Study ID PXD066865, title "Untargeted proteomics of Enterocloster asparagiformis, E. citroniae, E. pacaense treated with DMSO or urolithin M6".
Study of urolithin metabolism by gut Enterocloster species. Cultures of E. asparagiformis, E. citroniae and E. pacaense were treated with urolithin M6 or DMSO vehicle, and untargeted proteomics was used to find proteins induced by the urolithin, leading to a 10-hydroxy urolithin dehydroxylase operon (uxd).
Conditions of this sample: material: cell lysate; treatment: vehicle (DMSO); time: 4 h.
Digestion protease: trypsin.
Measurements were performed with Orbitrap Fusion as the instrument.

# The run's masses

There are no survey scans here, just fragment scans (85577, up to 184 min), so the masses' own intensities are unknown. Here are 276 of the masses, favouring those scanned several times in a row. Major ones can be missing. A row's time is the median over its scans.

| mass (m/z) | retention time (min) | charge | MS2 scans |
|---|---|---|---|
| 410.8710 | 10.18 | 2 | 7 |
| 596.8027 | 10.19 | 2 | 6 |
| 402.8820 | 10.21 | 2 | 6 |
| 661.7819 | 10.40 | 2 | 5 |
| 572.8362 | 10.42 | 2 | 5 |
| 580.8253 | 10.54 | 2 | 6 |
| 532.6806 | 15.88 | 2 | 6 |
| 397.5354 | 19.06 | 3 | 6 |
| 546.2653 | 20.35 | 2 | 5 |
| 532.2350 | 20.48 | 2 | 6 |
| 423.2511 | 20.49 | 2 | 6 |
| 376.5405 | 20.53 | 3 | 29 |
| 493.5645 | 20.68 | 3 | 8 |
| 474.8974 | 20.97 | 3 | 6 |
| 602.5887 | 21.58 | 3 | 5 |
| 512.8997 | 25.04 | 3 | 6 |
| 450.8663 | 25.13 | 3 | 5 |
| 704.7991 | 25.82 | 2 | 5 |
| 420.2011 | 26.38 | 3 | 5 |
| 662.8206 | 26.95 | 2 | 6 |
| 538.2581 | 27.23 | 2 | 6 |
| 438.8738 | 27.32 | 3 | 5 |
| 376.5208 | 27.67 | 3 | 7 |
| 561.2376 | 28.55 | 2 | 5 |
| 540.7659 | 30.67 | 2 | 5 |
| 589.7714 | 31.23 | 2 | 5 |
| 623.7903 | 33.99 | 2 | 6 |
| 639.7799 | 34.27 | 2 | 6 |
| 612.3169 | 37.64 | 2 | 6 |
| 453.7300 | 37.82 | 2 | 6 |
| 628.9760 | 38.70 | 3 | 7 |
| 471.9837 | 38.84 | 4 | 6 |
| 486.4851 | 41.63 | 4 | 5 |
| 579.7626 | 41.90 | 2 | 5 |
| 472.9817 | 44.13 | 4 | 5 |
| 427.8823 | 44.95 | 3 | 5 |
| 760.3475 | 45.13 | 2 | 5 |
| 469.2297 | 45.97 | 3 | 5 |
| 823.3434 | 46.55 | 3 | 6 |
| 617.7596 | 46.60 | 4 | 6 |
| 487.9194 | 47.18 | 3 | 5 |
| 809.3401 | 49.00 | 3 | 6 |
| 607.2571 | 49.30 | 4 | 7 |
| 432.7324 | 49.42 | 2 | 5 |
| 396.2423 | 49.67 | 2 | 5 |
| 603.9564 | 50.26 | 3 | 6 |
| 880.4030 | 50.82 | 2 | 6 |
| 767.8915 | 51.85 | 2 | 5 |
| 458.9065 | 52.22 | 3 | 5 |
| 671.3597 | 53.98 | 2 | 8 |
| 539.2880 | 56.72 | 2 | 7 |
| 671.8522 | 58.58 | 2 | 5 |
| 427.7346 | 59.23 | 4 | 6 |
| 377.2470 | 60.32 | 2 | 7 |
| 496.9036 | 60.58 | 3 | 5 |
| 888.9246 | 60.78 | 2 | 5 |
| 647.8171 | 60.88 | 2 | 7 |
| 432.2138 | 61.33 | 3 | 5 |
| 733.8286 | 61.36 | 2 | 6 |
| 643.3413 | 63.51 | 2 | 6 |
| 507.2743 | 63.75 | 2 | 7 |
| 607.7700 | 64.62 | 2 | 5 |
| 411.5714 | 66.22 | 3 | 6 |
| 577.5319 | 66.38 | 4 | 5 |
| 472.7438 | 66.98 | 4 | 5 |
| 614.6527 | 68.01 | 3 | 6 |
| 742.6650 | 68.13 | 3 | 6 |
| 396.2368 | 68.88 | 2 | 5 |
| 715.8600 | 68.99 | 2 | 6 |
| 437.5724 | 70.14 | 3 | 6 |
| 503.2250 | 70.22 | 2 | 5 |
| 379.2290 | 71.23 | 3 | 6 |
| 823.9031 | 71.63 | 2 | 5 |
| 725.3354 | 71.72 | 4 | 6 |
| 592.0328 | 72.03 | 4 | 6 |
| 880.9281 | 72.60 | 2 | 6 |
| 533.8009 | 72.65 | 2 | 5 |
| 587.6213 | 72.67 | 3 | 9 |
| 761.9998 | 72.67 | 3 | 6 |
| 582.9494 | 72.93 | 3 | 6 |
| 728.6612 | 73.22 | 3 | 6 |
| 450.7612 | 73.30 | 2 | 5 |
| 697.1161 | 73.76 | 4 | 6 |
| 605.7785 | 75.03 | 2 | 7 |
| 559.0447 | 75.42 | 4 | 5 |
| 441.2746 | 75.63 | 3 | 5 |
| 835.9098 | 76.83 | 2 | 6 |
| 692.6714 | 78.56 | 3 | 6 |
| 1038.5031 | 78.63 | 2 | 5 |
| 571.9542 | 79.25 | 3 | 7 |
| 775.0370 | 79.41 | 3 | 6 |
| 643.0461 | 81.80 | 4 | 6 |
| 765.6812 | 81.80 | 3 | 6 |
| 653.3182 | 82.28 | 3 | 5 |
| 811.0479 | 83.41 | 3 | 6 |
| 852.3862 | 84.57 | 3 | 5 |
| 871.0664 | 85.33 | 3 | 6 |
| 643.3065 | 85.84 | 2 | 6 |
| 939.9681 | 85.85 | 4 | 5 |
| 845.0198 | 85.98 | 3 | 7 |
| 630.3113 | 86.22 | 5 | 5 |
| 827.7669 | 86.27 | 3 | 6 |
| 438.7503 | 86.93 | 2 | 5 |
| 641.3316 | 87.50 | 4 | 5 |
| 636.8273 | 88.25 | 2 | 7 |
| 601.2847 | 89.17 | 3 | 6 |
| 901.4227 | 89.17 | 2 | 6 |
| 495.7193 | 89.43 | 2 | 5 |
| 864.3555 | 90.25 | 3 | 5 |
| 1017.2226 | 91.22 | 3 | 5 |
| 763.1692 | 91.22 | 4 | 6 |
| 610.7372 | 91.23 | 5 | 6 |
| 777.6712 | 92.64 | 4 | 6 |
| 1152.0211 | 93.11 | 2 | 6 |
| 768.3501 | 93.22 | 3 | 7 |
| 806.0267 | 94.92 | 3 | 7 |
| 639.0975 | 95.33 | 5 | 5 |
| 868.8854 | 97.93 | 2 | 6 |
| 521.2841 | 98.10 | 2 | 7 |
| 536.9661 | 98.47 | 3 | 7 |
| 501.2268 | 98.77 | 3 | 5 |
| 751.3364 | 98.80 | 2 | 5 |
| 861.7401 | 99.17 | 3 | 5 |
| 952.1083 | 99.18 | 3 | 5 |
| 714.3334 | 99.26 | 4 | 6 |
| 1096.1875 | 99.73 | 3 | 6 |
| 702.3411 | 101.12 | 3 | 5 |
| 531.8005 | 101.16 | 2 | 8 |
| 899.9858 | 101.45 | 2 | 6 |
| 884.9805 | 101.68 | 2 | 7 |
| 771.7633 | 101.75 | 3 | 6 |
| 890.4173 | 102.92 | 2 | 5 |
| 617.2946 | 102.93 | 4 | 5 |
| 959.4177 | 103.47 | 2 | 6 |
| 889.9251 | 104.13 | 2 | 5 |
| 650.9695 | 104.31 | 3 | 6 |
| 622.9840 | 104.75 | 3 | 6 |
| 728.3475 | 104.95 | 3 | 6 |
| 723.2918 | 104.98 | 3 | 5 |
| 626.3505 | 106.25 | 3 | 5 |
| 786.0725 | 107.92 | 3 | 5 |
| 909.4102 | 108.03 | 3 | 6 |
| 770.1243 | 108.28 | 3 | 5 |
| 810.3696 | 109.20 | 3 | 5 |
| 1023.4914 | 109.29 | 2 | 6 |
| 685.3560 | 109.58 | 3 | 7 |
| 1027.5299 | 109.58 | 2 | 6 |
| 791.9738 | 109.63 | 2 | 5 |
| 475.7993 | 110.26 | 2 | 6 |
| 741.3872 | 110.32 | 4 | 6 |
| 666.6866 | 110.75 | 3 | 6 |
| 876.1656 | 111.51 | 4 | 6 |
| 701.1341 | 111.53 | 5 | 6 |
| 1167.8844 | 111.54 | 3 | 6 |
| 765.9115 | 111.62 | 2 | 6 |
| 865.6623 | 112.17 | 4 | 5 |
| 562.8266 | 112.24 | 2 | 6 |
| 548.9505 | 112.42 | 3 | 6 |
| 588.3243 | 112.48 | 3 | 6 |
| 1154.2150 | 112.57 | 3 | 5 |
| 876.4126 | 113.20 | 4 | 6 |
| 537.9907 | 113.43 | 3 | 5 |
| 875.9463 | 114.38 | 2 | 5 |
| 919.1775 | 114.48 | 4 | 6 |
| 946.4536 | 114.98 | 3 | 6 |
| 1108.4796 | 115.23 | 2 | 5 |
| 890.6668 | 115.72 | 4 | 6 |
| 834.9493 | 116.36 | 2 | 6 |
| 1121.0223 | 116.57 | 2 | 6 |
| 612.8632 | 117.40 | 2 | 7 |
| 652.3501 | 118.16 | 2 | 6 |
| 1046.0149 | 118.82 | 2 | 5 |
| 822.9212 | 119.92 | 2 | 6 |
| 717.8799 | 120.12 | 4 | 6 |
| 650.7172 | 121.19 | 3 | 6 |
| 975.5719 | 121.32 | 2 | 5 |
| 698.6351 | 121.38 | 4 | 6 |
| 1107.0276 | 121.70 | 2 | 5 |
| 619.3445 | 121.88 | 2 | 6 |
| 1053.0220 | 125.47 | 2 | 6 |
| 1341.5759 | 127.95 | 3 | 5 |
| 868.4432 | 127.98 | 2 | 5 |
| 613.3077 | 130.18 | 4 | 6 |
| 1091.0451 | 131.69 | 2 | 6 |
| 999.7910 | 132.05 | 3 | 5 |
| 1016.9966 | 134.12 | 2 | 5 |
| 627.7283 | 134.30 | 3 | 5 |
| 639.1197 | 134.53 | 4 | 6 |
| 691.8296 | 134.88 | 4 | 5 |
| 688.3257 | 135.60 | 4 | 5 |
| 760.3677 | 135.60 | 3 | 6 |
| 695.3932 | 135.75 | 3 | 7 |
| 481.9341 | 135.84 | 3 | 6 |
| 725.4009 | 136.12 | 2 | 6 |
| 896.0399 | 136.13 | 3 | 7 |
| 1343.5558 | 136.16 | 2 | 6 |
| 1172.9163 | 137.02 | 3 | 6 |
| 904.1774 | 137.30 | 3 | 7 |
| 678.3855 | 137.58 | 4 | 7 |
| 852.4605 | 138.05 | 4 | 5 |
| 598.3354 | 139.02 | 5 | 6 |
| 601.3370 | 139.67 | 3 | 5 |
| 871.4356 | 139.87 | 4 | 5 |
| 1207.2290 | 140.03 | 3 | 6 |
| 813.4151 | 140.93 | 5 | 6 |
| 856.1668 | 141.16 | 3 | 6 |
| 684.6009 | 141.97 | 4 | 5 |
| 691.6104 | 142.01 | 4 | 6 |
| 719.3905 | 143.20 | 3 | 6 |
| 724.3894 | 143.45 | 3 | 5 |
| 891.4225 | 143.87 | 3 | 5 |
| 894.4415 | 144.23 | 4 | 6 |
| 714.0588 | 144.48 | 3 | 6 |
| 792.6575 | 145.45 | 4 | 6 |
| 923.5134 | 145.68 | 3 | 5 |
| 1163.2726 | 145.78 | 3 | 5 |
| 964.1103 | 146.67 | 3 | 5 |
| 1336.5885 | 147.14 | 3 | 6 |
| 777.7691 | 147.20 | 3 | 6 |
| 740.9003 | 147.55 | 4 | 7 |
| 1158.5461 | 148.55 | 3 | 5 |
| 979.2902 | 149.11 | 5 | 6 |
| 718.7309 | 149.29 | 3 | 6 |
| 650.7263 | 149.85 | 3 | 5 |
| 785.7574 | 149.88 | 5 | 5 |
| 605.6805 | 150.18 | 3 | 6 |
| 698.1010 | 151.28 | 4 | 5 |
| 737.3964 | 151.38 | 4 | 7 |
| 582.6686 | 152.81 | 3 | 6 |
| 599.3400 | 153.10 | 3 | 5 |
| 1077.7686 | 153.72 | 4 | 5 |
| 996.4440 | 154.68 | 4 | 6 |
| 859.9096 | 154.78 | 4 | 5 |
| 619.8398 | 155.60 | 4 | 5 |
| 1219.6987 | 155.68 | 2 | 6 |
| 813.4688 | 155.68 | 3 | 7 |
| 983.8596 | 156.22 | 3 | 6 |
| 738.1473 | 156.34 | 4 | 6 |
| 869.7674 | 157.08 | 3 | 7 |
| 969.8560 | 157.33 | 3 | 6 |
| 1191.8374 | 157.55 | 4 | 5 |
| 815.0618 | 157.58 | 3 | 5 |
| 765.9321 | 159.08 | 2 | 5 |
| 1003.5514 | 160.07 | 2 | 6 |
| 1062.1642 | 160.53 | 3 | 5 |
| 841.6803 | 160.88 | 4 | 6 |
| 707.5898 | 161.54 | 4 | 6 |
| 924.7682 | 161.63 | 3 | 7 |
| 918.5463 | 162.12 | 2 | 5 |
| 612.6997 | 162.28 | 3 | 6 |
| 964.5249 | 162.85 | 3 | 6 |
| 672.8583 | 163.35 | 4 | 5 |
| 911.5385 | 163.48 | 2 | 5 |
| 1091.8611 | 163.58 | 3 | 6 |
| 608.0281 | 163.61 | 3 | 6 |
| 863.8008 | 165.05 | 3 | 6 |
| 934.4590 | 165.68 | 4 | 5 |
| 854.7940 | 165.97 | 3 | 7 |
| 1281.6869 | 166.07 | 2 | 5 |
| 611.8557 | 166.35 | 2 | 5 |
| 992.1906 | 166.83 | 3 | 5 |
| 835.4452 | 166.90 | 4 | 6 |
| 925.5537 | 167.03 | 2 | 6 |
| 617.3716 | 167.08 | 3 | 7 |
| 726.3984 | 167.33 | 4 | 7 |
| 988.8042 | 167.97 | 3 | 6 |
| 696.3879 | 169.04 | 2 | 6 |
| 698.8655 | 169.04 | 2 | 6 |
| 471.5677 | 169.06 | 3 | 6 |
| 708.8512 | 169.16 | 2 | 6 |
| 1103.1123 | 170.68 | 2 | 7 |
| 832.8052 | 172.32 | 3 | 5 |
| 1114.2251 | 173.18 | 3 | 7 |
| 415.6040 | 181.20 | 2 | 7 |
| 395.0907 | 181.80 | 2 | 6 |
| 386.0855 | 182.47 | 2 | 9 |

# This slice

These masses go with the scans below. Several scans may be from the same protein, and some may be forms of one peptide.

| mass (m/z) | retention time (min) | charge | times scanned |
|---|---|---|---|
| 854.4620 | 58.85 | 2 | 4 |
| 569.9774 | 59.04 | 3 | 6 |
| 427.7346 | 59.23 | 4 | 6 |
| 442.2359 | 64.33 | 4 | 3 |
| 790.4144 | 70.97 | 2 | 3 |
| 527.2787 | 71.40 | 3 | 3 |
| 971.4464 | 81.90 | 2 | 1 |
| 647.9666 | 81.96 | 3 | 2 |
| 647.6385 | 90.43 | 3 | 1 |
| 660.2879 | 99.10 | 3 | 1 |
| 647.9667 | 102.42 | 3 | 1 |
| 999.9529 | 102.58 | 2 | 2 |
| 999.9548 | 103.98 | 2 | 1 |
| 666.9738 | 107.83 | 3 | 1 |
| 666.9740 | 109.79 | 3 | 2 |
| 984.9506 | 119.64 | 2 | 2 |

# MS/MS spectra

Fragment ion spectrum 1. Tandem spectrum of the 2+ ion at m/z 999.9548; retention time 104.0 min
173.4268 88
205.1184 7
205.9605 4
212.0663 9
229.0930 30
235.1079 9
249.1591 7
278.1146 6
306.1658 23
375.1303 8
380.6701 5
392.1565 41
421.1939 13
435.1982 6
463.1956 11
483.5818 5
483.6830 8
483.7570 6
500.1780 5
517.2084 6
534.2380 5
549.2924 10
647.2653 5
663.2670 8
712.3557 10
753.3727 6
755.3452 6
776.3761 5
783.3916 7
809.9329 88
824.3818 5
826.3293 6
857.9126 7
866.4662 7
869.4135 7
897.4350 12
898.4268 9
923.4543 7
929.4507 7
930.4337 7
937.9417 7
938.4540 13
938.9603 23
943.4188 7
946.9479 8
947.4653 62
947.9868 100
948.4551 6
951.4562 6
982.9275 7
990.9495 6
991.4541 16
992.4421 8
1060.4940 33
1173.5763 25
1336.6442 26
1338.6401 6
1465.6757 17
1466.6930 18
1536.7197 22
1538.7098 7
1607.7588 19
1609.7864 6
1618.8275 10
Identified fragments: no ion series assigned
Rank 1: no confident match

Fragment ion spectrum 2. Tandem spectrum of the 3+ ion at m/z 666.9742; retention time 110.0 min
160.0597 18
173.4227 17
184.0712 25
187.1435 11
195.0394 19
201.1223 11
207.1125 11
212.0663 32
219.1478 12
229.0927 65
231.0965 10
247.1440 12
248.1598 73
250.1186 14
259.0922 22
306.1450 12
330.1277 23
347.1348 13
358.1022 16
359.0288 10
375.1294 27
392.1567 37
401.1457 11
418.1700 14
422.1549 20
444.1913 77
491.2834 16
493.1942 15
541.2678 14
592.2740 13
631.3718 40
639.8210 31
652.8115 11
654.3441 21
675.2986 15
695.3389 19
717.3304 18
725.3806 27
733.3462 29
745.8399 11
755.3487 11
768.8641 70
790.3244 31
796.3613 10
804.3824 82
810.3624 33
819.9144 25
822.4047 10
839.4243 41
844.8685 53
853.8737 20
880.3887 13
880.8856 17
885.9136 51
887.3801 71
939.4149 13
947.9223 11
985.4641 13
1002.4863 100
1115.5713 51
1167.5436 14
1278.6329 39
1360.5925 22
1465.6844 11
Identified fragments: no ion series assigned
Rank 1: not identified

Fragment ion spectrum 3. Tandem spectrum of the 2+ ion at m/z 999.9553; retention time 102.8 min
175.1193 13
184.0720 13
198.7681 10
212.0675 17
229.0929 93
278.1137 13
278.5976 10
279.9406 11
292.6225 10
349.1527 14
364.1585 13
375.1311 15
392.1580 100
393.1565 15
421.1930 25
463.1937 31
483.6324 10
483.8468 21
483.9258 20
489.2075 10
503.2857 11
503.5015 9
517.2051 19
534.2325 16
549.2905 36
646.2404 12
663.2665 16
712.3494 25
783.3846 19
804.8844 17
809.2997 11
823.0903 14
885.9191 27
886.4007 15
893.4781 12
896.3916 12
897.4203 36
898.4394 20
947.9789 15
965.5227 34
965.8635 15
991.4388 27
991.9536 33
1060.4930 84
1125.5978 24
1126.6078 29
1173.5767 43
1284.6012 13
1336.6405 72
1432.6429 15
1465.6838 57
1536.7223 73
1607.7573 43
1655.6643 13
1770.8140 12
Identified fragments:
- y4, 549.2905
- y5, 712.3494
- y6, 783.3846
- y8, 1060.4930
- y9, 1173.5767
- y10, 1336.6405
- y11, 1465.6838
- y12, 1536.7223
- y13, 1607.7573
- y14, 1770.8140
- y14(2+), 885.9191
- b2, 229.0929
- b3, 392.1580
- b4, 463.1937
- b5, 534.2325
- b6, 663.2665
- b2-NH3, 212.0675
- b3-NH3, 375.1311
- b5-NH3, 517.2051
- b6-NH3, 646.2404
- a3, 364.1585
- parent-NH3(2+), 991.4388
- int. NY, 278.1137
- int. NYA, 349.1527
Rank 1: NNYAAEYIYNAYK(cm)DTK - 30%; or NNYAAEYIYNAYKDTK(cm) - 15%; or none of these - 55%
The fragments leave the site open.

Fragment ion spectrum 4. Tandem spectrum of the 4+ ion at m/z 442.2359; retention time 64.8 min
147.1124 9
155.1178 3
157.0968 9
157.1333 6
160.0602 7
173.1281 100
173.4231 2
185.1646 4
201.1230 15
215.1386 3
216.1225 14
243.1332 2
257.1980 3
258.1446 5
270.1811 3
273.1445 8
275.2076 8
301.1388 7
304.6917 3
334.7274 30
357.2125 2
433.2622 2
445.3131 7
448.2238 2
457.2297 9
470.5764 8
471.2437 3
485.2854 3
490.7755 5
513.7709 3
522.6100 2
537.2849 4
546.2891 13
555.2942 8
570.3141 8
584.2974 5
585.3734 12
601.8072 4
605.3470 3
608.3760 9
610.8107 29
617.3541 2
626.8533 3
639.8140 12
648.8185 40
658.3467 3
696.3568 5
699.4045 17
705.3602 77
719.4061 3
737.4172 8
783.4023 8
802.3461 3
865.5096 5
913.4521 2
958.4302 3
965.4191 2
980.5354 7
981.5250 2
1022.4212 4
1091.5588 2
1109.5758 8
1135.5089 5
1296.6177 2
Identified fragments: no ion series assigned
Rank 1: unassigned

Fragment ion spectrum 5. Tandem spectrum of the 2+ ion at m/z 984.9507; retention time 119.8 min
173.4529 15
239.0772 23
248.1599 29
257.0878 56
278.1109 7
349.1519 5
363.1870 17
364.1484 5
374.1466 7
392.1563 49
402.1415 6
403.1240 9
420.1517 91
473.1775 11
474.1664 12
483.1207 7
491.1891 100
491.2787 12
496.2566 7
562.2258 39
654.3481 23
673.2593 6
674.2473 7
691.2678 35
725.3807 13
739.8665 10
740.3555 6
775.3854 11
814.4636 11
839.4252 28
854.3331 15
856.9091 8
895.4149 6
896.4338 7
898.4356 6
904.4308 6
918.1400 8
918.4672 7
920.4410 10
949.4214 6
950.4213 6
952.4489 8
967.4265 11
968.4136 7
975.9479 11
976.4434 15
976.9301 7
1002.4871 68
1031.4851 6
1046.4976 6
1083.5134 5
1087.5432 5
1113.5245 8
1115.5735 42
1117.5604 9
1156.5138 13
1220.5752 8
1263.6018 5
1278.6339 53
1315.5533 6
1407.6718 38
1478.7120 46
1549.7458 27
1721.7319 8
Identified fragments:
- y2, 248.1599
- y3, 363.1870
- y4, 491.2787
- y5, 654.3481
- y6, 725.3807
- y7, 839.4252
- y8, 1002.4871
- y9, 1115.5735
- y10, 1278.6339
- y11, 1407.6718
- y12, 1478.7120
- y12(2+), 739.8665
- y13, 1549.7458
- y13(2+), 775.3854
- y14(2+), 856.9091
- b2, 257.0878
- b3, 420.1517
- b4, 491.1891
- b5, 562.2258
- b6, 691.2678
- b7, 854.3331
- b8, 967.4265
- b11, 1315.5533
- b14, 1721.7319
- b2-H2O, 239.0772
- b3-H2O, 402.1415
- b3-NH3, 403.1240
- b4-H2O, 473.1775
- b4-NH3, 474.1664
- b6-H2O, 673.2593
- b6-NH3, 674.2473
- a3, 392.1563
- parent-H2O(2+), 975.9479
- parent-NH3(2+), 976.4434
- int. NY, 278.1109
- int. NYA, 349.1519
- int. AEY, 364.1484
Rank 1: (fo)-NNYAAEYIYNAYKDTK - 70%; or none of these - 30%

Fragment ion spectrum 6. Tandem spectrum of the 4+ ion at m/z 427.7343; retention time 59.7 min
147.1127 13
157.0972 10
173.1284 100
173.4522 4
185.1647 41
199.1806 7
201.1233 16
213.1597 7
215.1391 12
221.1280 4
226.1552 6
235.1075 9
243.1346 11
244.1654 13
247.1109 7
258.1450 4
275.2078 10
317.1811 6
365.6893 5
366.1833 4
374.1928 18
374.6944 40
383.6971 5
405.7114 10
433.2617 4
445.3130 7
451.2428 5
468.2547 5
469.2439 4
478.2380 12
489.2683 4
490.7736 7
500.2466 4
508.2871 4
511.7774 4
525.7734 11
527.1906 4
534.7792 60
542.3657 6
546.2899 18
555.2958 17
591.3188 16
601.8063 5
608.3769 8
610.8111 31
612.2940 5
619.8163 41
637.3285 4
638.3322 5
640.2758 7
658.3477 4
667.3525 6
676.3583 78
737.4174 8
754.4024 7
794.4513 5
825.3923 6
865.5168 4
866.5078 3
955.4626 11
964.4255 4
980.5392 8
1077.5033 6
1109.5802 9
Identified fragments:
- y1, 147.1127
- y2, 275.2078
- y4, 445.3130
- y5, 608.3769
- y6, 737.4174
- y7, 865.5168
- y7(2+), 433.2617
- y8, 980.5392
- y8(2+), 490.7736
- y9, 1109.5802
- y9(2+), 555.2958
- y10(2+), 619.8163
- y11(2+), 676.3583
- y11(3+), 451.2428
- y13(2+), 754.4024
- b2, 201.1233
- b3, 258.1450
- y9-H2O(2+), 546.2899
- y10-H2O(2+), 610.8111
- y11-H2O(2+), 667.3525
- b8-H2O, 825.3923
- a2, 173.1284
- int. VG, 157.0972
- int. VI-CO, 185.1647
- int. VI, 213.1597
- int. IE-CO, 215.1391
- int. IE, 243.1346
Rank 1: TVGVIEEDKEYGIKK - 99%

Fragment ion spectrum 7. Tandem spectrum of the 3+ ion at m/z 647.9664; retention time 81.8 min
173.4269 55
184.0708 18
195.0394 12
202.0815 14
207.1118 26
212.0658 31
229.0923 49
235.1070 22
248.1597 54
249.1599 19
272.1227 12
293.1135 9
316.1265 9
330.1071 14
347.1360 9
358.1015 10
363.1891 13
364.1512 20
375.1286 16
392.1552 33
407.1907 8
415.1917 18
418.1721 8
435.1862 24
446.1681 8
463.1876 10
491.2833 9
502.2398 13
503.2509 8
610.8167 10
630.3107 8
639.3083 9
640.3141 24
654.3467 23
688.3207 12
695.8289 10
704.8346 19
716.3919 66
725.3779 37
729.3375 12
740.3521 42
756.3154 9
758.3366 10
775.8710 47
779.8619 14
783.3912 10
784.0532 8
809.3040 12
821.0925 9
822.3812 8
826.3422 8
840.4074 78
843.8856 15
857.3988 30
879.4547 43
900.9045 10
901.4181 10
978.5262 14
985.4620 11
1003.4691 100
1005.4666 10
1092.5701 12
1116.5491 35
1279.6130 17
Identified fragments:
- y2, 248.1597
- y3, 363.1891
- y4, 491.2833
- y5, 654.3467
- y6, 725.3779
- y7, 840.4074
- y8, 1003.4691
- y8(2+), 502.2398
- y9, 1116.5491
- y10, 1279.6130
- y10(2+), 640.3141
- y11(2+), 704.8346
- y12(2+), 740.3521
- y13(2+), 775.8710
- y14(2+), 857.3988
- b2, 229.0923
- b3, 392.1552
- b4, 463.1876
- b7, 826.3422
- y8-H2O, 985.4620
- y11-H2O(2+), 695.8289
- b2-NH3, 212.0658
- b3-NH3, 375.1286
- b4-NH3, 446.1681
- b7-NH3, 809.3040
- int. YA-CO, 207.1118
- int. YA, 235.1070
- int. AAE, 272.1227
- int. EY, 293.1135
- int. AEY, 364.1512
- int. YKD, 407.1907
- int. YAAE, 435.1862
Rank 1: NNYAAEYIYN(deam)AYKDTK - 99%

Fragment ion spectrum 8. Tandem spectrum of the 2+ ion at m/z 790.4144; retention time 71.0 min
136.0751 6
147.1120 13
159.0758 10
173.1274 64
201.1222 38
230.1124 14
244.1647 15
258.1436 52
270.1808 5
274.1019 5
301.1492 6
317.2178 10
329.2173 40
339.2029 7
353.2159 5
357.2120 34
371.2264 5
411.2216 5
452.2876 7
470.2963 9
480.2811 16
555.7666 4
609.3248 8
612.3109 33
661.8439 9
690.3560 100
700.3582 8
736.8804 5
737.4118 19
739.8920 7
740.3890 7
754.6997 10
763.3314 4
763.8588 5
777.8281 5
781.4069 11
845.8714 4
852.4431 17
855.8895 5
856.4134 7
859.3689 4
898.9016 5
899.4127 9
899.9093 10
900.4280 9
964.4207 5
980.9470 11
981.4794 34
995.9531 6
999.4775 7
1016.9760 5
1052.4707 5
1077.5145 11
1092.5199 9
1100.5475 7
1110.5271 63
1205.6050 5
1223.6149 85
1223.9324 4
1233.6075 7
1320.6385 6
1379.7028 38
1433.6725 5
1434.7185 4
Compared with scan 6, the neutral mass is about 128.09 Da lighter. Recurring here: scan 6's b2, b3 and y1. Shifted by that mass: scan 6's y4 to 317.2178 (y3 here), y5 to 480.2811 (y4 here), y6 to 609.3248 (y5 here), y7 to 737.4118 (y6 here), y8 to 852.4431 (y7 here).
Identified fragments:
- y1, 147.1120
- y3, 317.2178
- y4, 480.2811
- y5, 609.3248
- y6, 737.4118
- y7, 852.4431
- y8, 981.4794
- y9, 1110.5271
- y9(2+), 555.7666
- y10, 1223.6149
- y10(2+), 612.3109
- y11(2+), 661.8439
- y12, 1379.7028
- y12(2+), 690.3560
- y13(2+), 739.8920
- b2, 201.1222
- b3, 258.1436
- b4, 357.2120
- b5, 470.2963
- b10, 1100.5475
- b12, 1320.6385
- y9-H2O, 1092.5199
- y10-H2O, 1205.6050
- b4-H2O, 339.2029
- b5-H2O, 452.2876
- a2, 173.1274
- a4, 329.2173
- parent-H2O(2+), 781.4069
- int. GVI, 270.1808
- Y immonium, 136.0751
- y13(2+) iso1, 740.3890
Rank 1: TVGVIEEDKEYGIK - 99%

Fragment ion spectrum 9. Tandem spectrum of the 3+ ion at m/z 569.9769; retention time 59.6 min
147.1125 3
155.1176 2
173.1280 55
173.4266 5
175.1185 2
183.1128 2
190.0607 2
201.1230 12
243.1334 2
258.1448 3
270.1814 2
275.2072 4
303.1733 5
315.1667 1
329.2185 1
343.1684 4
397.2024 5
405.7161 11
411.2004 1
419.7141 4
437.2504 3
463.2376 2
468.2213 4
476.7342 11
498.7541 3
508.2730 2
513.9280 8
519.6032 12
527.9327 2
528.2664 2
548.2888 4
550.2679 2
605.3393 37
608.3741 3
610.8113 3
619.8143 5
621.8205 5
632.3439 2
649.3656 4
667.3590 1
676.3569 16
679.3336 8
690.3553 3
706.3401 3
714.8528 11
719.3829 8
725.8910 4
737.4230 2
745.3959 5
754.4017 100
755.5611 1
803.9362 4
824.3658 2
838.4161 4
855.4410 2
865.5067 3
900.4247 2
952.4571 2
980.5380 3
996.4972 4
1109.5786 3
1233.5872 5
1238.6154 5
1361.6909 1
Same neutral mass as scan 6, in a different charge state and at about the same time. Recurring here: that scan's y5, y6, y7, y8, y9, y10(2+), y11(2+) and y13(2+).
Identified fragments:
- y1, 147.1125
- y2, 275.2072
- y5, 608.3741
- y6, 737.4230
- y7, 865.5067
- y8, 980.5380
- y9, 1109.5786
- y10, 1238.6154
- y10(2+), 619.8143
- y11(2+), 676.3569
- y12(2+), 725.8910
- y13(2+), 754.4017
- y14(2+), 803.9362
- b2, 201.1230
- b3, 258.1448
- y10-H2O(2+), 610.8113
- y13-H2O(2+), 745.3959
- b2-H2O, 183.1128
- a2, 173.1280
- int. IE, 243.1334
- int. GVI, 270.1814
Rank 1: TVGVIEEDKEYGIKK - 99%

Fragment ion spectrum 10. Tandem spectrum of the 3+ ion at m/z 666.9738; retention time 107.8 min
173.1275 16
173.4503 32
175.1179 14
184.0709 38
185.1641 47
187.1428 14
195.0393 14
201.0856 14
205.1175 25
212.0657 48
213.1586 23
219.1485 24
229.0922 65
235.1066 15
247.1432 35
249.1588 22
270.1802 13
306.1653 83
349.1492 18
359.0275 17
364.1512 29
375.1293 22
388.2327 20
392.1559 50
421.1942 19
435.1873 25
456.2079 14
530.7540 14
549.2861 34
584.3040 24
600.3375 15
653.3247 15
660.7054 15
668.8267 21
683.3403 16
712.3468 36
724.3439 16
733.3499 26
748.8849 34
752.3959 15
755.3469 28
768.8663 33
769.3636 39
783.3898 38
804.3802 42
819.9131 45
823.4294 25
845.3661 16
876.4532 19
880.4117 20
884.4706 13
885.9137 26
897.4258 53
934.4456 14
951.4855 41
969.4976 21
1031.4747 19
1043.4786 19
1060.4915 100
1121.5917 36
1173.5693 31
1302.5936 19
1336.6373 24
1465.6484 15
Identified fragments: no ion series assigned
Rank 1: none found

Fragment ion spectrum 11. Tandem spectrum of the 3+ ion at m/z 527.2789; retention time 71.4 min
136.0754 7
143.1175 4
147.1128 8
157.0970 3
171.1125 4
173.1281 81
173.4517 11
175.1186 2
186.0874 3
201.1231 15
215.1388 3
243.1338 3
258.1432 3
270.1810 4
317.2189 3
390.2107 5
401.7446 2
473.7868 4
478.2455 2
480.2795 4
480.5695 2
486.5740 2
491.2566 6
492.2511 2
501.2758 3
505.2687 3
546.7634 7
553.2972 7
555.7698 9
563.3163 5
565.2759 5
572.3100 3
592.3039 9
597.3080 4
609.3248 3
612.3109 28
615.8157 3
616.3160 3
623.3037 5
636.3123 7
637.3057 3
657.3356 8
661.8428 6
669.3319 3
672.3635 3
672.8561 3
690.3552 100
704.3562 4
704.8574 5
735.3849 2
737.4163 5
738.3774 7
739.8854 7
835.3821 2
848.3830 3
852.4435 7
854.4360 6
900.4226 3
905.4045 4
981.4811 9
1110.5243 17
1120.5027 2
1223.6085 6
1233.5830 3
Same neutral mass as scan 8, at another charge and at about the same time. The peaks in common include that scan's y8, y9, y9(2+), y10, y10(2+), y11(2+), y12(2+) and y13(2+).
Identified fragments:
- y1, 147.1128
- y3, 317.2189
- y4, 480.2795
- y5, 609.3248
- y6, 737.4163
- y7, 852.4435
- y8, 981.4811
- y8(2+), 491.2566
- y9, 1110.5243
- y9(2+), 555.7698
- y10, 1223.6085
- y10(2+), 612.3109
- y11(2+), 661.8428
- y12(2+), 690.3552
- y13(2+), 739.8854
- b2, 201.1231
- b3, 258.1432
- y5-NH3, 592.3039
- y9-H2O(2+), 546.7634
- b11-H2O(2+), 623.3037
- a2, 173.1281
- int. GI-CO, 143.1175
- int. VG, 157.0970
- int. GI, 171.1125
- int. IE-CO, 215.1388
- int. IE, 243.1338
- int. GVI, 270.1810
- Y immonium, 136.0754
Rank 1: TVGVIEEDKEYGIK - 99%

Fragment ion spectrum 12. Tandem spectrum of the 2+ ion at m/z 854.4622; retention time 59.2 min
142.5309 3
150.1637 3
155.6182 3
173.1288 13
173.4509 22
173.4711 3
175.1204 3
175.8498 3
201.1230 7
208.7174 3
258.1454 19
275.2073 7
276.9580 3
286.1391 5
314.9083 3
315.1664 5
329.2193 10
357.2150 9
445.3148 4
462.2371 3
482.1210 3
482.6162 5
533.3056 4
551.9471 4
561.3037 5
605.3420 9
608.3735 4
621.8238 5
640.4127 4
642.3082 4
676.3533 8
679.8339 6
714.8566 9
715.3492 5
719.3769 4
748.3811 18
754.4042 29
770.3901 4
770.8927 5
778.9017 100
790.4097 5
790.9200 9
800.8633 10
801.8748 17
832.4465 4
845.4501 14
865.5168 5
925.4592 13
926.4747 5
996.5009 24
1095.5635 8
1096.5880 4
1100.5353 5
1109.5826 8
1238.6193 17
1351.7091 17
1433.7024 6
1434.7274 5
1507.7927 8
Same neutral mass as scan 9, in a different charge state and at about the same time. The peaks in common include scan 9's b3, y2, y5, y7, y9, y10, y11(2+) and y13(2+).
Identified fragments:
- y2, 275.2073
- y4, 445.3148
- y5, 608.3735
- y7, 865.5168
- y9, 1109.5826
- y10, 1238.6193
- y11, 1351.7091
- y11(2+), 676.3533
- y13, 1507.7927
- y13(2+), 754.4042
- b2, 201.1230
- b3, 258.1454
- b4, 357.2150
- b10, 1100.5353
- b13, 1433.7024
- a2, 173.1288
- a4, 329.2193
- parent-H2O(2+), 845.4501
Rank 1: TVGVIEEDKEYGIKK - 99%

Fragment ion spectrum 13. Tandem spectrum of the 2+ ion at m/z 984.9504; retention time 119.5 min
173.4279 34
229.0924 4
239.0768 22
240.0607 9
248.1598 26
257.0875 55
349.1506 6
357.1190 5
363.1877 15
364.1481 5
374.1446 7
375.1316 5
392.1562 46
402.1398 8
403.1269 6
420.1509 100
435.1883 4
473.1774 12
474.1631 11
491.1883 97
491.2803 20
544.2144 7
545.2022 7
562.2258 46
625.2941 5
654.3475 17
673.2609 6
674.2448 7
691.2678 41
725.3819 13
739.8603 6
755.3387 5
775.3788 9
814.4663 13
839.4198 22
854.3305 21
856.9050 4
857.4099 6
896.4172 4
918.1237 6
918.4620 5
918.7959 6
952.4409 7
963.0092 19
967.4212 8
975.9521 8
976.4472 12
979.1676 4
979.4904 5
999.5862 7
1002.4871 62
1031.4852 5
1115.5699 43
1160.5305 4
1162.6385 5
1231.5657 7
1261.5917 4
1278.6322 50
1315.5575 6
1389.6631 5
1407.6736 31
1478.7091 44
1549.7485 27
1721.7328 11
Identified fragments:
- y2, 248.1598
- y3, 363.1877
- y4, 491.2803
- y5, 654.3475
- y6, 725.3819
- y7, 839.4198
- y8, 1002.4871
- y9, 1115.5699
- y10, 1278.6322
- y11, 1407.6736
- y12, 1478.7091
- y12(2+), 739.8603
- y13, 1549.7485
- y13(2+), 775.3788
- y14(2+), 856.9050
- b2, 257.0875
- b3, 420.1509
- b4, 491.1883
- b5, 562.2258
- b6, 691.2678
- b7, 854.3305
- b8, 967.4212
- b11, 1315.5575
- b14, 1721.7328
- y11-H2O, 1389.6631
- b2-H2O, 239.0768
- b2-NH3, 240.0607
- b3-H2O, 402.1398
- b3-NH3, 403.1269
- b4-H2O, 473.1774
- b4-NH3, 474.1631
- b5-H2O, 544.2144
- b5-NH3, 545.2022
- b6-H2O, 673.2609
- b6-NH3, 674.2448
- a2, 229.0924
- a3, 392.1562
- parent-H2O(2+), 975.9521
- int. NYA, 349.1506
- int. AEY, 364.1481
- int. YAAE, 435.1883
- y14(2+) iso1, 857.4099
- parent-H2O(2+) iso1, 976.4472
Rank 1: (fo)-NNYAAEYIYNAYKDTK - 40%; or none of these - 60%

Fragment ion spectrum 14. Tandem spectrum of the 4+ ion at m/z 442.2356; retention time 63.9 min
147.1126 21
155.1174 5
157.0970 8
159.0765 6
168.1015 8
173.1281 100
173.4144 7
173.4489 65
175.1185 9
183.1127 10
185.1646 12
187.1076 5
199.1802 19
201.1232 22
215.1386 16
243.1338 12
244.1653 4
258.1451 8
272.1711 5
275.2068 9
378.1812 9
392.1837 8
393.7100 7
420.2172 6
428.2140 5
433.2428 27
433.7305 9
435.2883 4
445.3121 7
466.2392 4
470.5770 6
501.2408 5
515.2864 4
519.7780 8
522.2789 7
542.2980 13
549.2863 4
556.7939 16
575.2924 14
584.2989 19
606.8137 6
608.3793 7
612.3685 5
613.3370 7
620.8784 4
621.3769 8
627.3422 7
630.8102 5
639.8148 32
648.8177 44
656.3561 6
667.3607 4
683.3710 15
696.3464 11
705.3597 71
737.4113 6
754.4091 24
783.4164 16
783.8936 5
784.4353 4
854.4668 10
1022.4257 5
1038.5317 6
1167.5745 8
Against scan 12, the neutral mass is about 58.00 Da heavier. Shared peaks include that scan's b2, b3, y2, y4 and y5. Shifted by that mass, divided by the ion's charge: scan 12's y9 to 1167.5745, y11(2+) to 705.3597, y13(2+) to 783.4164.
Identified fragments:
- y1, 147.1126
- y2, 275.2068
- y4, 445.3121
- y5, 608.3793
- y6, 737.4113
- y8, 1038.5317
- y8(2+), 519.7780
- y9, 1167.5745
- y9(2+), 584.2989
- y10(2+), 648.8177
- y11(2+), 705.3597
- y11(3+), 470.5770
- y13(2+), 783.4164
- b2, 201.1232
- b3, 258.1451
- y9-H2O(2+), 575.2924
- y10-H2O(2+), 639.8148
- y11-H2O(2+), 696.3464
- b2-H2O, 183.1127
- a2, 173.1281
- int. VG, 157.0970
- int. IE-CO, 215.1386
- int. IE, 243.1338
Rank 1: TVGVIEEDK(cm)EYGIKK - 75%; or none of these - 25%

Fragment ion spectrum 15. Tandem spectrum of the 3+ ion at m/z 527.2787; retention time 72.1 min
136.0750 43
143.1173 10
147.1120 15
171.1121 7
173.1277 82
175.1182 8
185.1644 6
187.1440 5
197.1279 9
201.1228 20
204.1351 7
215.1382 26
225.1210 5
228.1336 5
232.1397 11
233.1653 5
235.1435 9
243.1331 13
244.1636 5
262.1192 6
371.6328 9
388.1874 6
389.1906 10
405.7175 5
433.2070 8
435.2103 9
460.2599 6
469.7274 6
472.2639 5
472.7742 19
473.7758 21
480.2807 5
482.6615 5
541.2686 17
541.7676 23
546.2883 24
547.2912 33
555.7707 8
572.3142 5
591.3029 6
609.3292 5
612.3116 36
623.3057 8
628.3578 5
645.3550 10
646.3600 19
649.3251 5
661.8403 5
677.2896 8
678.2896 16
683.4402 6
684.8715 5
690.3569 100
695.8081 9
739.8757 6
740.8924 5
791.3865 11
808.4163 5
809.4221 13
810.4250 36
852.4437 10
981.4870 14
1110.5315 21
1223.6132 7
Same neutral mass as scan 8, at another charge. Shared peaks include that scan's y7, y8, y9, y9(2+), y10, y10(2+), y11(2+) and y12(2+).
Identified fragments:
- y1, 147.1120
- y4, 480.2807
- y5, 609.3292
- y7, 852.4437
- y8, 981.4870
- y9, 1110.5315
- y9(2+), 555.7707
- y10, 1223.6132
- y10(2+), 612.3116
- y11(2+), 661.8403
- y12(2+), 690.3569
- b2, 201.1228
- b10-H2O(2+), 541.7676
- b11-H2O(2+), 623.3057
- a2, 173.1277
- int. GI-CO, 143.1173
- int. GI, 171.1121
- int. IE-CO, 215.1382
- int. IE-H2O, 225.1210
- int. IE, 243.1331
- Y immonium, 136.0750
Rank 1: TVGVIEEDKEYGIK - 99%

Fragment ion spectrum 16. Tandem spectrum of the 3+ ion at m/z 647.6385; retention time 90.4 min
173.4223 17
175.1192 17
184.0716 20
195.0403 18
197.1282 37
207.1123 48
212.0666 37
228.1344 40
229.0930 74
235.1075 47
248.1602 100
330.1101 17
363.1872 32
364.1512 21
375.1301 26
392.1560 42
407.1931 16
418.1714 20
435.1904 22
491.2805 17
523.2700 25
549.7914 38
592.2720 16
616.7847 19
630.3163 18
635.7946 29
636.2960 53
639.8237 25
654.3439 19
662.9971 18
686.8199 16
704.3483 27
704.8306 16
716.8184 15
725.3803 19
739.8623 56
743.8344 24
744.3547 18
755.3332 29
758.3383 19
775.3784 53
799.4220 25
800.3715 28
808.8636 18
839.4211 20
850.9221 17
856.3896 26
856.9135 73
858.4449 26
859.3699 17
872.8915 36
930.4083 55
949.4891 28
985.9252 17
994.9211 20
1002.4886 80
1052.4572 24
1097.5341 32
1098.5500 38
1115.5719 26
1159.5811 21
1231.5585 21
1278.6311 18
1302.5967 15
Relative to scan 7, this peptide measures about 0.98 Da lighter. Recurring here: scan 7's b2, b3, y2, y3, y4, y5 and y6. Moved by the same mass, divided by the ion's charge: that scan's y7 to 839.4211, y8 to 1002.4886, y9 to 1115.5719, y10 to 1278.6311, y10(2+) to 639.8237.
Identified fragments:
- y2, 248.1602
- y3, 363.1872
- y4, 491.2805
- y5, 654.3439
- y6, 725.3803
- y7, 839.4211
- y8, 1002.4886
- y9, 1115.5719
- y10, 1278.6311
- y10(2+), 639.8237
- y11(2+), 704.3483
- y12(2+), 739.8623
- y13(2+), 775.3784
- y14(2+), 856.9135
- b2, 229.0930
- b3, 392.1560
- y9-NH3, 1098.5500
- b2-NH3, 212.0666
- b3-NH3, 375.1301
- int. YA-CO, 207.1123
- int. YA, 235.1075
- int. AEY, 364.1512
- int. YKD, 407.1931
- int. YAAE, 435.1904
Rank 1: NNYAAEYIYNAYKDTK - 99%

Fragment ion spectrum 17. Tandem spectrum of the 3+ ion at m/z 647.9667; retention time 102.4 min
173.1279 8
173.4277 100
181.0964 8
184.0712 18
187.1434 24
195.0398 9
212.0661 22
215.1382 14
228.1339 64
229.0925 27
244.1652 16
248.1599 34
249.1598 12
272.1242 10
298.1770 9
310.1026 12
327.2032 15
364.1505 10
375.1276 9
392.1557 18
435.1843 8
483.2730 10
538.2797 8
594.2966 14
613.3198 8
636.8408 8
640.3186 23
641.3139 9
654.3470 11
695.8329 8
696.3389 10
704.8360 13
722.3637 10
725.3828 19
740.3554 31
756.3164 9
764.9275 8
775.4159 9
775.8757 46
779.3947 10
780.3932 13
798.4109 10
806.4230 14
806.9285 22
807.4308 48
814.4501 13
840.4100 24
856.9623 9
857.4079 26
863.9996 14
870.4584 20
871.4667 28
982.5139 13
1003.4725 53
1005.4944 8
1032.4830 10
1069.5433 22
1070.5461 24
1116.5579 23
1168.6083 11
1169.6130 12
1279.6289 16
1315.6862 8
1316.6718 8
Same precursor as scan 7, but 21 min later. Recurring here: that scan's y8, y9, y10, y10(2+), y11(2+), y12(2+), y13(2+) and y14(2+).
Identified fragments:
- y2, 248.1599
- y5, 654.3470
- y6, 725.3828
- y7, 840.4100
- y8, 1003.4725
- y9, 1116.5579
- y10, 1279.6289
- y10(2+), 640.3186
- y11(2+), 704.8360
- y12(2+), 740.3554
- y13(2+), 775.8757
- y14(2+), 857.4079
- b2, 229.0925
- b3, 392.1557
- y11-H2O(2+), 695.8329
- b2-NH3, 212.0661
- b3-NH3, 375.1276
- int. AAE, 272.1242
- int. AEY, 364.1505
- int. YAAE, 435.1843
- y11-H2O(2+) iso1, 696.3389
Rank 1: NNYAAEYIYN(deam)AYKDTK - 99%

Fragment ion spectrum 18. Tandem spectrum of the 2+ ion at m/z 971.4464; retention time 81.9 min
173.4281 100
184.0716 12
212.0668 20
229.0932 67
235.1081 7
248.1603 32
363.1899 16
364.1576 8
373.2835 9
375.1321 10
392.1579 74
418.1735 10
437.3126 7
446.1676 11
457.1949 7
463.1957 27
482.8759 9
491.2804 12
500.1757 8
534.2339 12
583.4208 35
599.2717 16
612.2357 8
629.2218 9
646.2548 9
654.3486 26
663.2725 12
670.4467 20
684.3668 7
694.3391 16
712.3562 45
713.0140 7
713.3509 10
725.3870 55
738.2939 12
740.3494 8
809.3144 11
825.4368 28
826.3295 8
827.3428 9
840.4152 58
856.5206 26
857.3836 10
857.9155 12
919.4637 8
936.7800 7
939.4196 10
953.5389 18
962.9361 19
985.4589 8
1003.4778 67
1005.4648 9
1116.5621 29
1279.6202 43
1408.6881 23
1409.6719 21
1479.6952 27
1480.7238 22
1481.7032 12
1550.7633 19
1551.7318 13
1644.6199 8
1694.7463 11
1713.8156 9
The same neutral mass as scan 17, at another charge, but 21 min earlier. Recurring here: scan 17's y2, y5, y6, y7, y8, y9, y10 and y12(2+).
Identified fragments:
- y2, 248.1603
- y3, 363.1899
- y4, 491.2804
- y5, 654.3486
- y6, 725.3870
- y7, 840.4152
- y8, 1003.4778
- y9, 1116.5621
- y10, 1279.6202
- y11, 1408.6881
- y12, 1479.6952
- y12(2+), 740.3494
- y13, 1550.7633
- y14, 1713.8156
- b2, 229.0932
- b3, 392.1579
- b4, 463.1957
- b5, 534.2339
- b6, 663.2725
- b7, 826.3295
- b8, 939.4196
- b14, 1694.7463
- y8-H2O, 985.4589
- b2-NH3, 212.0668
- b3-NH3, 375.1321
- b4-NH3, 446.1676
- b6-NH3, 646.2548
- b7-NH3, 809.3144
- a3, 364.1576
- parent-NH3(2+), 962.9361
- int. YA, 235.1081
Rank 1: NNYAAEYIYN(deam)AYKDTK - 99%

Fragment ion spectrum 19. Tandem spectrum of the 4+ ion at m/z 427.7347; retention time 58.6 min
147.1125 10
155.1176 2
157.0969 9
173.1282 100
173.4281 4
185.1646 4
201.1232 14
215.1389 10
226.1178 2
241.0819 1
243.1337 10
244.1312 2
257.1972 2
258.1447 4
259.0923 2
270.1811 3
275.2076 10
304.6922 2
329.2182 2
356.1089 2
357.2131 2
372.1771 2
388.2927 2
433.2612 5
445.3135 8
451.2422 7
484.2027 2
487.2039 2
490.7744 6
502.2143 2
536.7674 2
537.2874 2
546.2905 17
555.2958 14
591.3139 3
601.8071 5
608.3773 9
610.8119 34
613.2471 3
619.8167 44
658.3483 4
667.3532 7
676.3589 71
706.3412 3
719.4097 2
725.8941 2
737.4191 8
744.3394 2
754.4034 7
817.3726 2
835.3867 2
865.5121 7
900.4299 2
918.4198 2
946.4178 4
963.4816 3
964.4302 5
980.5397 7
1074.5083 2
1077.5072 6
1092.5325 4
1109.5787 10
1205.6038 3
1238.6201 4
The same neutral mass as scan 12, at another charge. Shared peaks include scan 12's y2, y4, y5, y7, y9, y10, y11(2+) and y13(2+).
Identified fragments:
- y1, 147.1125
- y2, 275.2076
- y3, 388.2927
- y4, 445.3135
- y5, 608.3773
- y5(2+), 304.6922
- y6, 737.4191
- y7, 865.5121
- y7(2+), 433.2612
- y8, 980.5397
- y8(2+), 490.7744
- y9, 1109.5787
- y9(2+), 555.2958
- y10, 1238.6201
- y10(2+), 619.8167
- y11(2+), 676.3589
- y11(3+), 451.2422
- y12(2+), 725.8941
- y13(2+), 754.4034
- b2, 201.1232
- b3, 258.1447
- b4, 357.2131
- y2-H2O, 257.1972
- y6-H2O, 719.4097
- y9-H2O(2+), 546.2905
- y10-H2O(2+), 610.8119
- y11-H2O(2+), 667.3532
- a2, 173.1282
- a4, 329.2182
- int. VG, 157.0969
- int. IE-CO, 215.1389
- int. EE-H2O, 241.0819
- int. IE, 243.1337
- int. DK, 244.1312
- int. EE, 259.0923
- int. GVI, 270.1811
- int. IEE, 372.1771
- int. IEED, 487.2039
- int. EEDK, 502.2143
Rank 1: TVGVIEEDKEYGIKK - 99%

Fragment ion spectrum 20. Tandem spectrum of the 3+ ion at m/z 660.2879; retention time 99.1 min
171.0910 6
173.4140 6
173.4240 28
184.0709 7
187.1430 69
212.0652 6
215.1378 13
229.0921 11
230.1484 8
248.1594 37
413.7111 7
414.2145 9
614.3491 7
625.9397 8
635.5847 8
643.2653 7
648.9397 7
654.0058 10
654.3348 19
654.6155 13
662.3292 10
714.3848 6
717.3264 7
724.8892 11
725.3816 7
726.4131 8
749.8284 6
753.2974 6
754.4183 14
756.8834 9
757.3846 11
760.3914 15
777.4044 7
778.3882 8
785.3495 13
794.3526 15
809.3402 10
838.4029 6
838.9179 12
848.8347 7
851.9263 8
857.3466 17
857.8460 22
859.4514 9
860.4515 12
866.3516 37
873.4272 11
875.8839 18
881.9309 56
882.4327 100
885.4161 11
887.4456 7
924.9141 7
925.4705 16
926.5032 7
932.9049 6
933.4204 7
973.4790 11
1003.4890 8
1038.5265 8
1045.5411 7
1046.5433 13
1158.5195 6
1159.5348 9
Identified fragments:
- y2, 248.1594
- y6, 725.3816
- y13(2+), 794.3526
- y14(2+), 875.8839
- y15(2+), 932.9049
- b2, 229.0921
- b14(2+), 866.3516
- y2-H2O, 230.1484
- y12-H2O(2+), 749.8284
- y13-H2O(2+), 785.3495
- b2-NH3, 212.0652
- b14-H2O(2+), 857.3466
- parent-NH3(3+), 654.6155
- b14-H2O(2+) iso1, 857.8460
Rank 1: NNYAAEYIYNAYKDTK + a calcium ion in place of two protons (+37.947 Da) (site open) - 40%; or none of these - 60%

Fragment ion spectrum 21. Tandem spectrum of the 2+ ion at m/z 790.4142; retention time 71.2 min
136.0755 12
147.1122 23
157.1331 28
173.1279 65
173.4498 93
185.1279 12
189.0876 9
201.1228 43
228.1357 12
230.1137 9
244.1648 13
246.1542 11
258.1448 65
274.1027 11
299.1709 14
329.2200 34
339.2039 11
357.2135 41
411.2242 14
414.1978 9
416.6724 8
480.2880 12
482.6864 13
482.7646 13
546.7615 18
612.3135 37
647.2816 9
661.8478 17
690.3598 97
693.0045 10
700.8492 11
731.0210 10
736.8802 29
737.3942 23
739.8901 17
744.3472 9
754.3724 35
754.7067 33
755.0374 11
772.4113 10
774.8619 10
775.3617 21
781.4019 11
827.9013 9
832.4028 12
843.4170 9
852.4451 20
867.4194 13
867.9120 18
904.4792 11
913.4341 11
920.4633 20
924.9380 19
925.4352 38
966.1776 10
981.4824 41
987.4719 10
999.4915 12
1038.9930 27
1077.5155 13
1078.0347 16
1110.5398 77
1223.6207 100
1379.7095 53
The same precursor as scan 8 and at about the same time. Recurring here: that scan's y8, y9, y10, y10(2+), y11(2+), y12, y12(2+) and y13(2+).
Identified fragments:
- y1, 147.1122
- y4, 480.2880
- y7, 852.4451
- y8, 981.4824
- y9, 1110.5398
- y10, 1223.6207
- y10(2+), 612.3135
- y11(2+), 661.8478
- y12, 1379.7095
- y12(2+), 690.3598
- y13(2+), 739.8901
- b2, 201.1228
- b3, 258.1448
- b4, 357.2135
- b8, 843.4170
- y9-H2O(2+), 546.7615
- b4-H2O, 339.2039
- a2, 173.1279
- a4, 329.2200
- parent-H2O(2+), 781.4019
- Y immonium, 136.0755
Rank 1: TVGVIEEDKEYGIK - 99%

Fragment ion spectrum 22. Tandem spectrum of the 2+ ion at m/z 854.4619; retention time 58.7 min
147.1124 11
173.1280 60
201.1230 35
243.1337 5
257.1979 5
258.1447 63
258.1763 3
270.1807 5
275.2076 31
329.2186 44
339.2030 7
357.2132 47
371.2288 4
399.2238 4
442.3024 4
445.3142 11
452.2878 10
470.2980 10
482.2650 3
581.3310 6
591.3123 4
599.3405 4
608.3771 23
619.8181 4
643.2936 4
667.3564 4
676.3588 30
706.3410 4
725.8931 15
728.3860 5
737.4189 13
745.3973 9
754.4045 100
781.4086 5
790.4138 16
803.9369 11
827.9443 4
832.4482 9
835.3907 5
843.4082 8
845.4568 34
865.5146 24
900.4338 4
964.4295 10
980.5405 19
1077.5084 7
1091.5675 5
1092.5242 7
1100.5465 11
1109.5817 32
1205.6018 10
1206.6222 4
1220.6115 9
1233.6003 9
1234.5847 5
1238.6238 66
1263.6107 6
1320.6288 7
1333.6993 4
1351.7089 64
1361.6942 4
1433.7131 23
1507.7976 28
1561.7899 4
Same neutral mass as scan 9, in a different charge state. Shared peaks include scan 9's y8, y9, y10, y10(2+), y11(2+), y12(2+), y13(2+) and y14(2+).
Identified fragments:
- y1, 147.1124
- y2, 275.2076
- y4, 445.3142
- y5, 608.3771
- y6, 737.4189
- y7, 865.5146
- y8, 980.5405
- y9, 1109.5817
- y10, 1238.6238
- y10(2+), 619.8181
- y11, 1351.7089
- y11(2+), 676.3588
- y12(2+), 725.8931
- y13, 1507.7976
- y13(2+), 754.4045
- y14(2+), 803.9369
- b2, 201.1230
- b3, 258.1447
- b4, 357.2132
- b5, 470.2980
- b6, 599.3405
- b7, 728.3860
- b8, 843.4082
- b10, 1100.5465
- b11, 1263.6107
- b12, 1320.6288
- b13, 1433.7131
- b14(2+), 781.4086
- y2-H2O, 257.1979
- y8-NH3(2+), 482.2650
- y9-H2O, 1091.5675
- y10-H2O, 1220.6115
- y11-H2O, 1333.6993
- y11-H2O(2+), 667.3564
- y13-H2O(2+), 745.3973
- b4-H2O, 339.2030
- b5-H2O, 452.2878
- b6-H2O, 581.3310
- a2, 173.1280
- a4, 329.2186
- a5, 442.3024
- parent-H2O(2+), 845.4568
- int. IE, 243.1337
- int. GVI, 270.1807
- int. GVIE, 399.2238
Rank 1: TVGVIEEDKEYGIKK - 99%

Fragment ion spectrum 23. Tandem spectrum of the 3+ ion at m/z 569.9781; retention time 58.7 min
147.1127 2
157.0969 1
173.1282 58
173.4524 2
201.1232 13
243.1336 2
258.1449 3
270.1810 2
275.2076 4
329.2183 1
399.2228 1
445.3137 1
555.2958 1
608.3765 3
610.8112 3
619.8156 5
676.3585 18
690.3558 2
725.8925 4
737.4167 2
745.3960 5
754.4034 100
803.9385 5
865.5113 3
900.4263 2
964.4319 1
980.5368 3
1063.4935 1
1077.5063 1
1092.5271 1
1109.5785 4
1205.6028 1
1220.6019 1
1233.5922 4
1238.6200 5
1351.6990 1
Same neutral mass as scan 12, in a different charge state. Recurring here: that scan's y4, y5, y7, y9, y10, y11, y11(2+) and y13(2+).
Identified fragments:
- y1, 147.1127
- y2, 275.2076
- y4, 445.3137
- y5, 608.3765
- y6, 737.4167
- y7, 865.5113
- y8, 980.5368
- y9, 1109.5785
- y9(2+), 555.2958
- y10, 1238.6200
- y10(2+), 619.8156
- y11, 1351.6990
- y11(2+), 676.3585
- y12(2+), 725.8925
- y13(2+), 754.4034
- y14(2+), 803.9385
- b2, 201.1232
- b3, 258.1449
- y10-H2O(2+), 610.8112
- y13-H2O(2+), 745.3960
- a2, 173.1282
- int. VG, 157.0969
- int. IE, 243.1336
- int. GVI, 270.1810
- int. GVIE, 399.2228
Rank 1: TVGVIEEDKEYGIKK - 99%

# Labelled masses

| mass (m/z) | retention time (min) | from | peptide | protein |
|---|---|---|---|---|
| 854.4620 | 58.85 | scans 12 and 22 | TVGVIEEDKEYGIKK | adhE |
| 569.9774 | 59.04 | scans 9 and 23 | TVGVIEEDKEYGIKK | adhE |
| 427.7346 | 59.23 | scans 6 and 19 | TVGVIEEDKEYGIKK | adhE |
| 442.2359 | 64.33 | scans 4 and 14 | TVGVIEEDK(cm)EYGIKK (uncertain) | adhE, if the peptide is right |
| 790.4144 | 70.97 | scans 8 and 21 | TVGVIEEDKEYGIK | adhE |
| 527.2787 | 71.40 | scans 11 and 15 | TVGVIEEDKEYGIK | adhE |
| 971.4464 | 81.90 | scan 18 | NNYAAEYIYN(deam)AYKDTK | adhE |
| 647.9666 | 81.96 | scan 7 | NNYAAEYIYN(deam)AYKDTK | adhE |
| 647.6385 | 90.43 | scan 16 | NNYAAEYIYNAYKDTK | adhE |
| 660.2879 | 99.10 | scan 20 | NNYAAEYIYNAYKDTK with a calcium ion in place of two protons (+37.947 Da) (unlocalised) (only a guess) | adhE, if the peptide is right |
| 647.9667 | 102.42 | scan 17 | NNYAAEYIYN(deam)AYKDTK | adhE |
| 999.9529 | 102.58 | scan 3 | NNYAAEYIYNAYK(cm)DTK (only a guess) | adhE, if the peptide is right |
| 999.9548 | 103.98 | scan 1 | not assigned | - |
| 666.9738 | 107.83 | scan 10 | not assigned | - |
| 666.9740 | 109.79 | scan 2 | not assigned | - |
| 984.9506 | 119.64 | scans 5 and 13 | (fo)-NNYAAEYIYNAYKDTK (uncertain) | adhE, if the peptide is right |

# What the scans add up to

- Scans 6, 7, 8, 9, 11, 12, 15, 16, 17, 18, 19, 21, 22 and 23: 3 peptides of Aldehyde-alcohol dehydrogenase (adhE, A0ABV1D561, Enterocloster hominis). These scans cover residues 79-109 of its 870 residues. Scans 3, 5, 13, 14 and 20 may belong here too.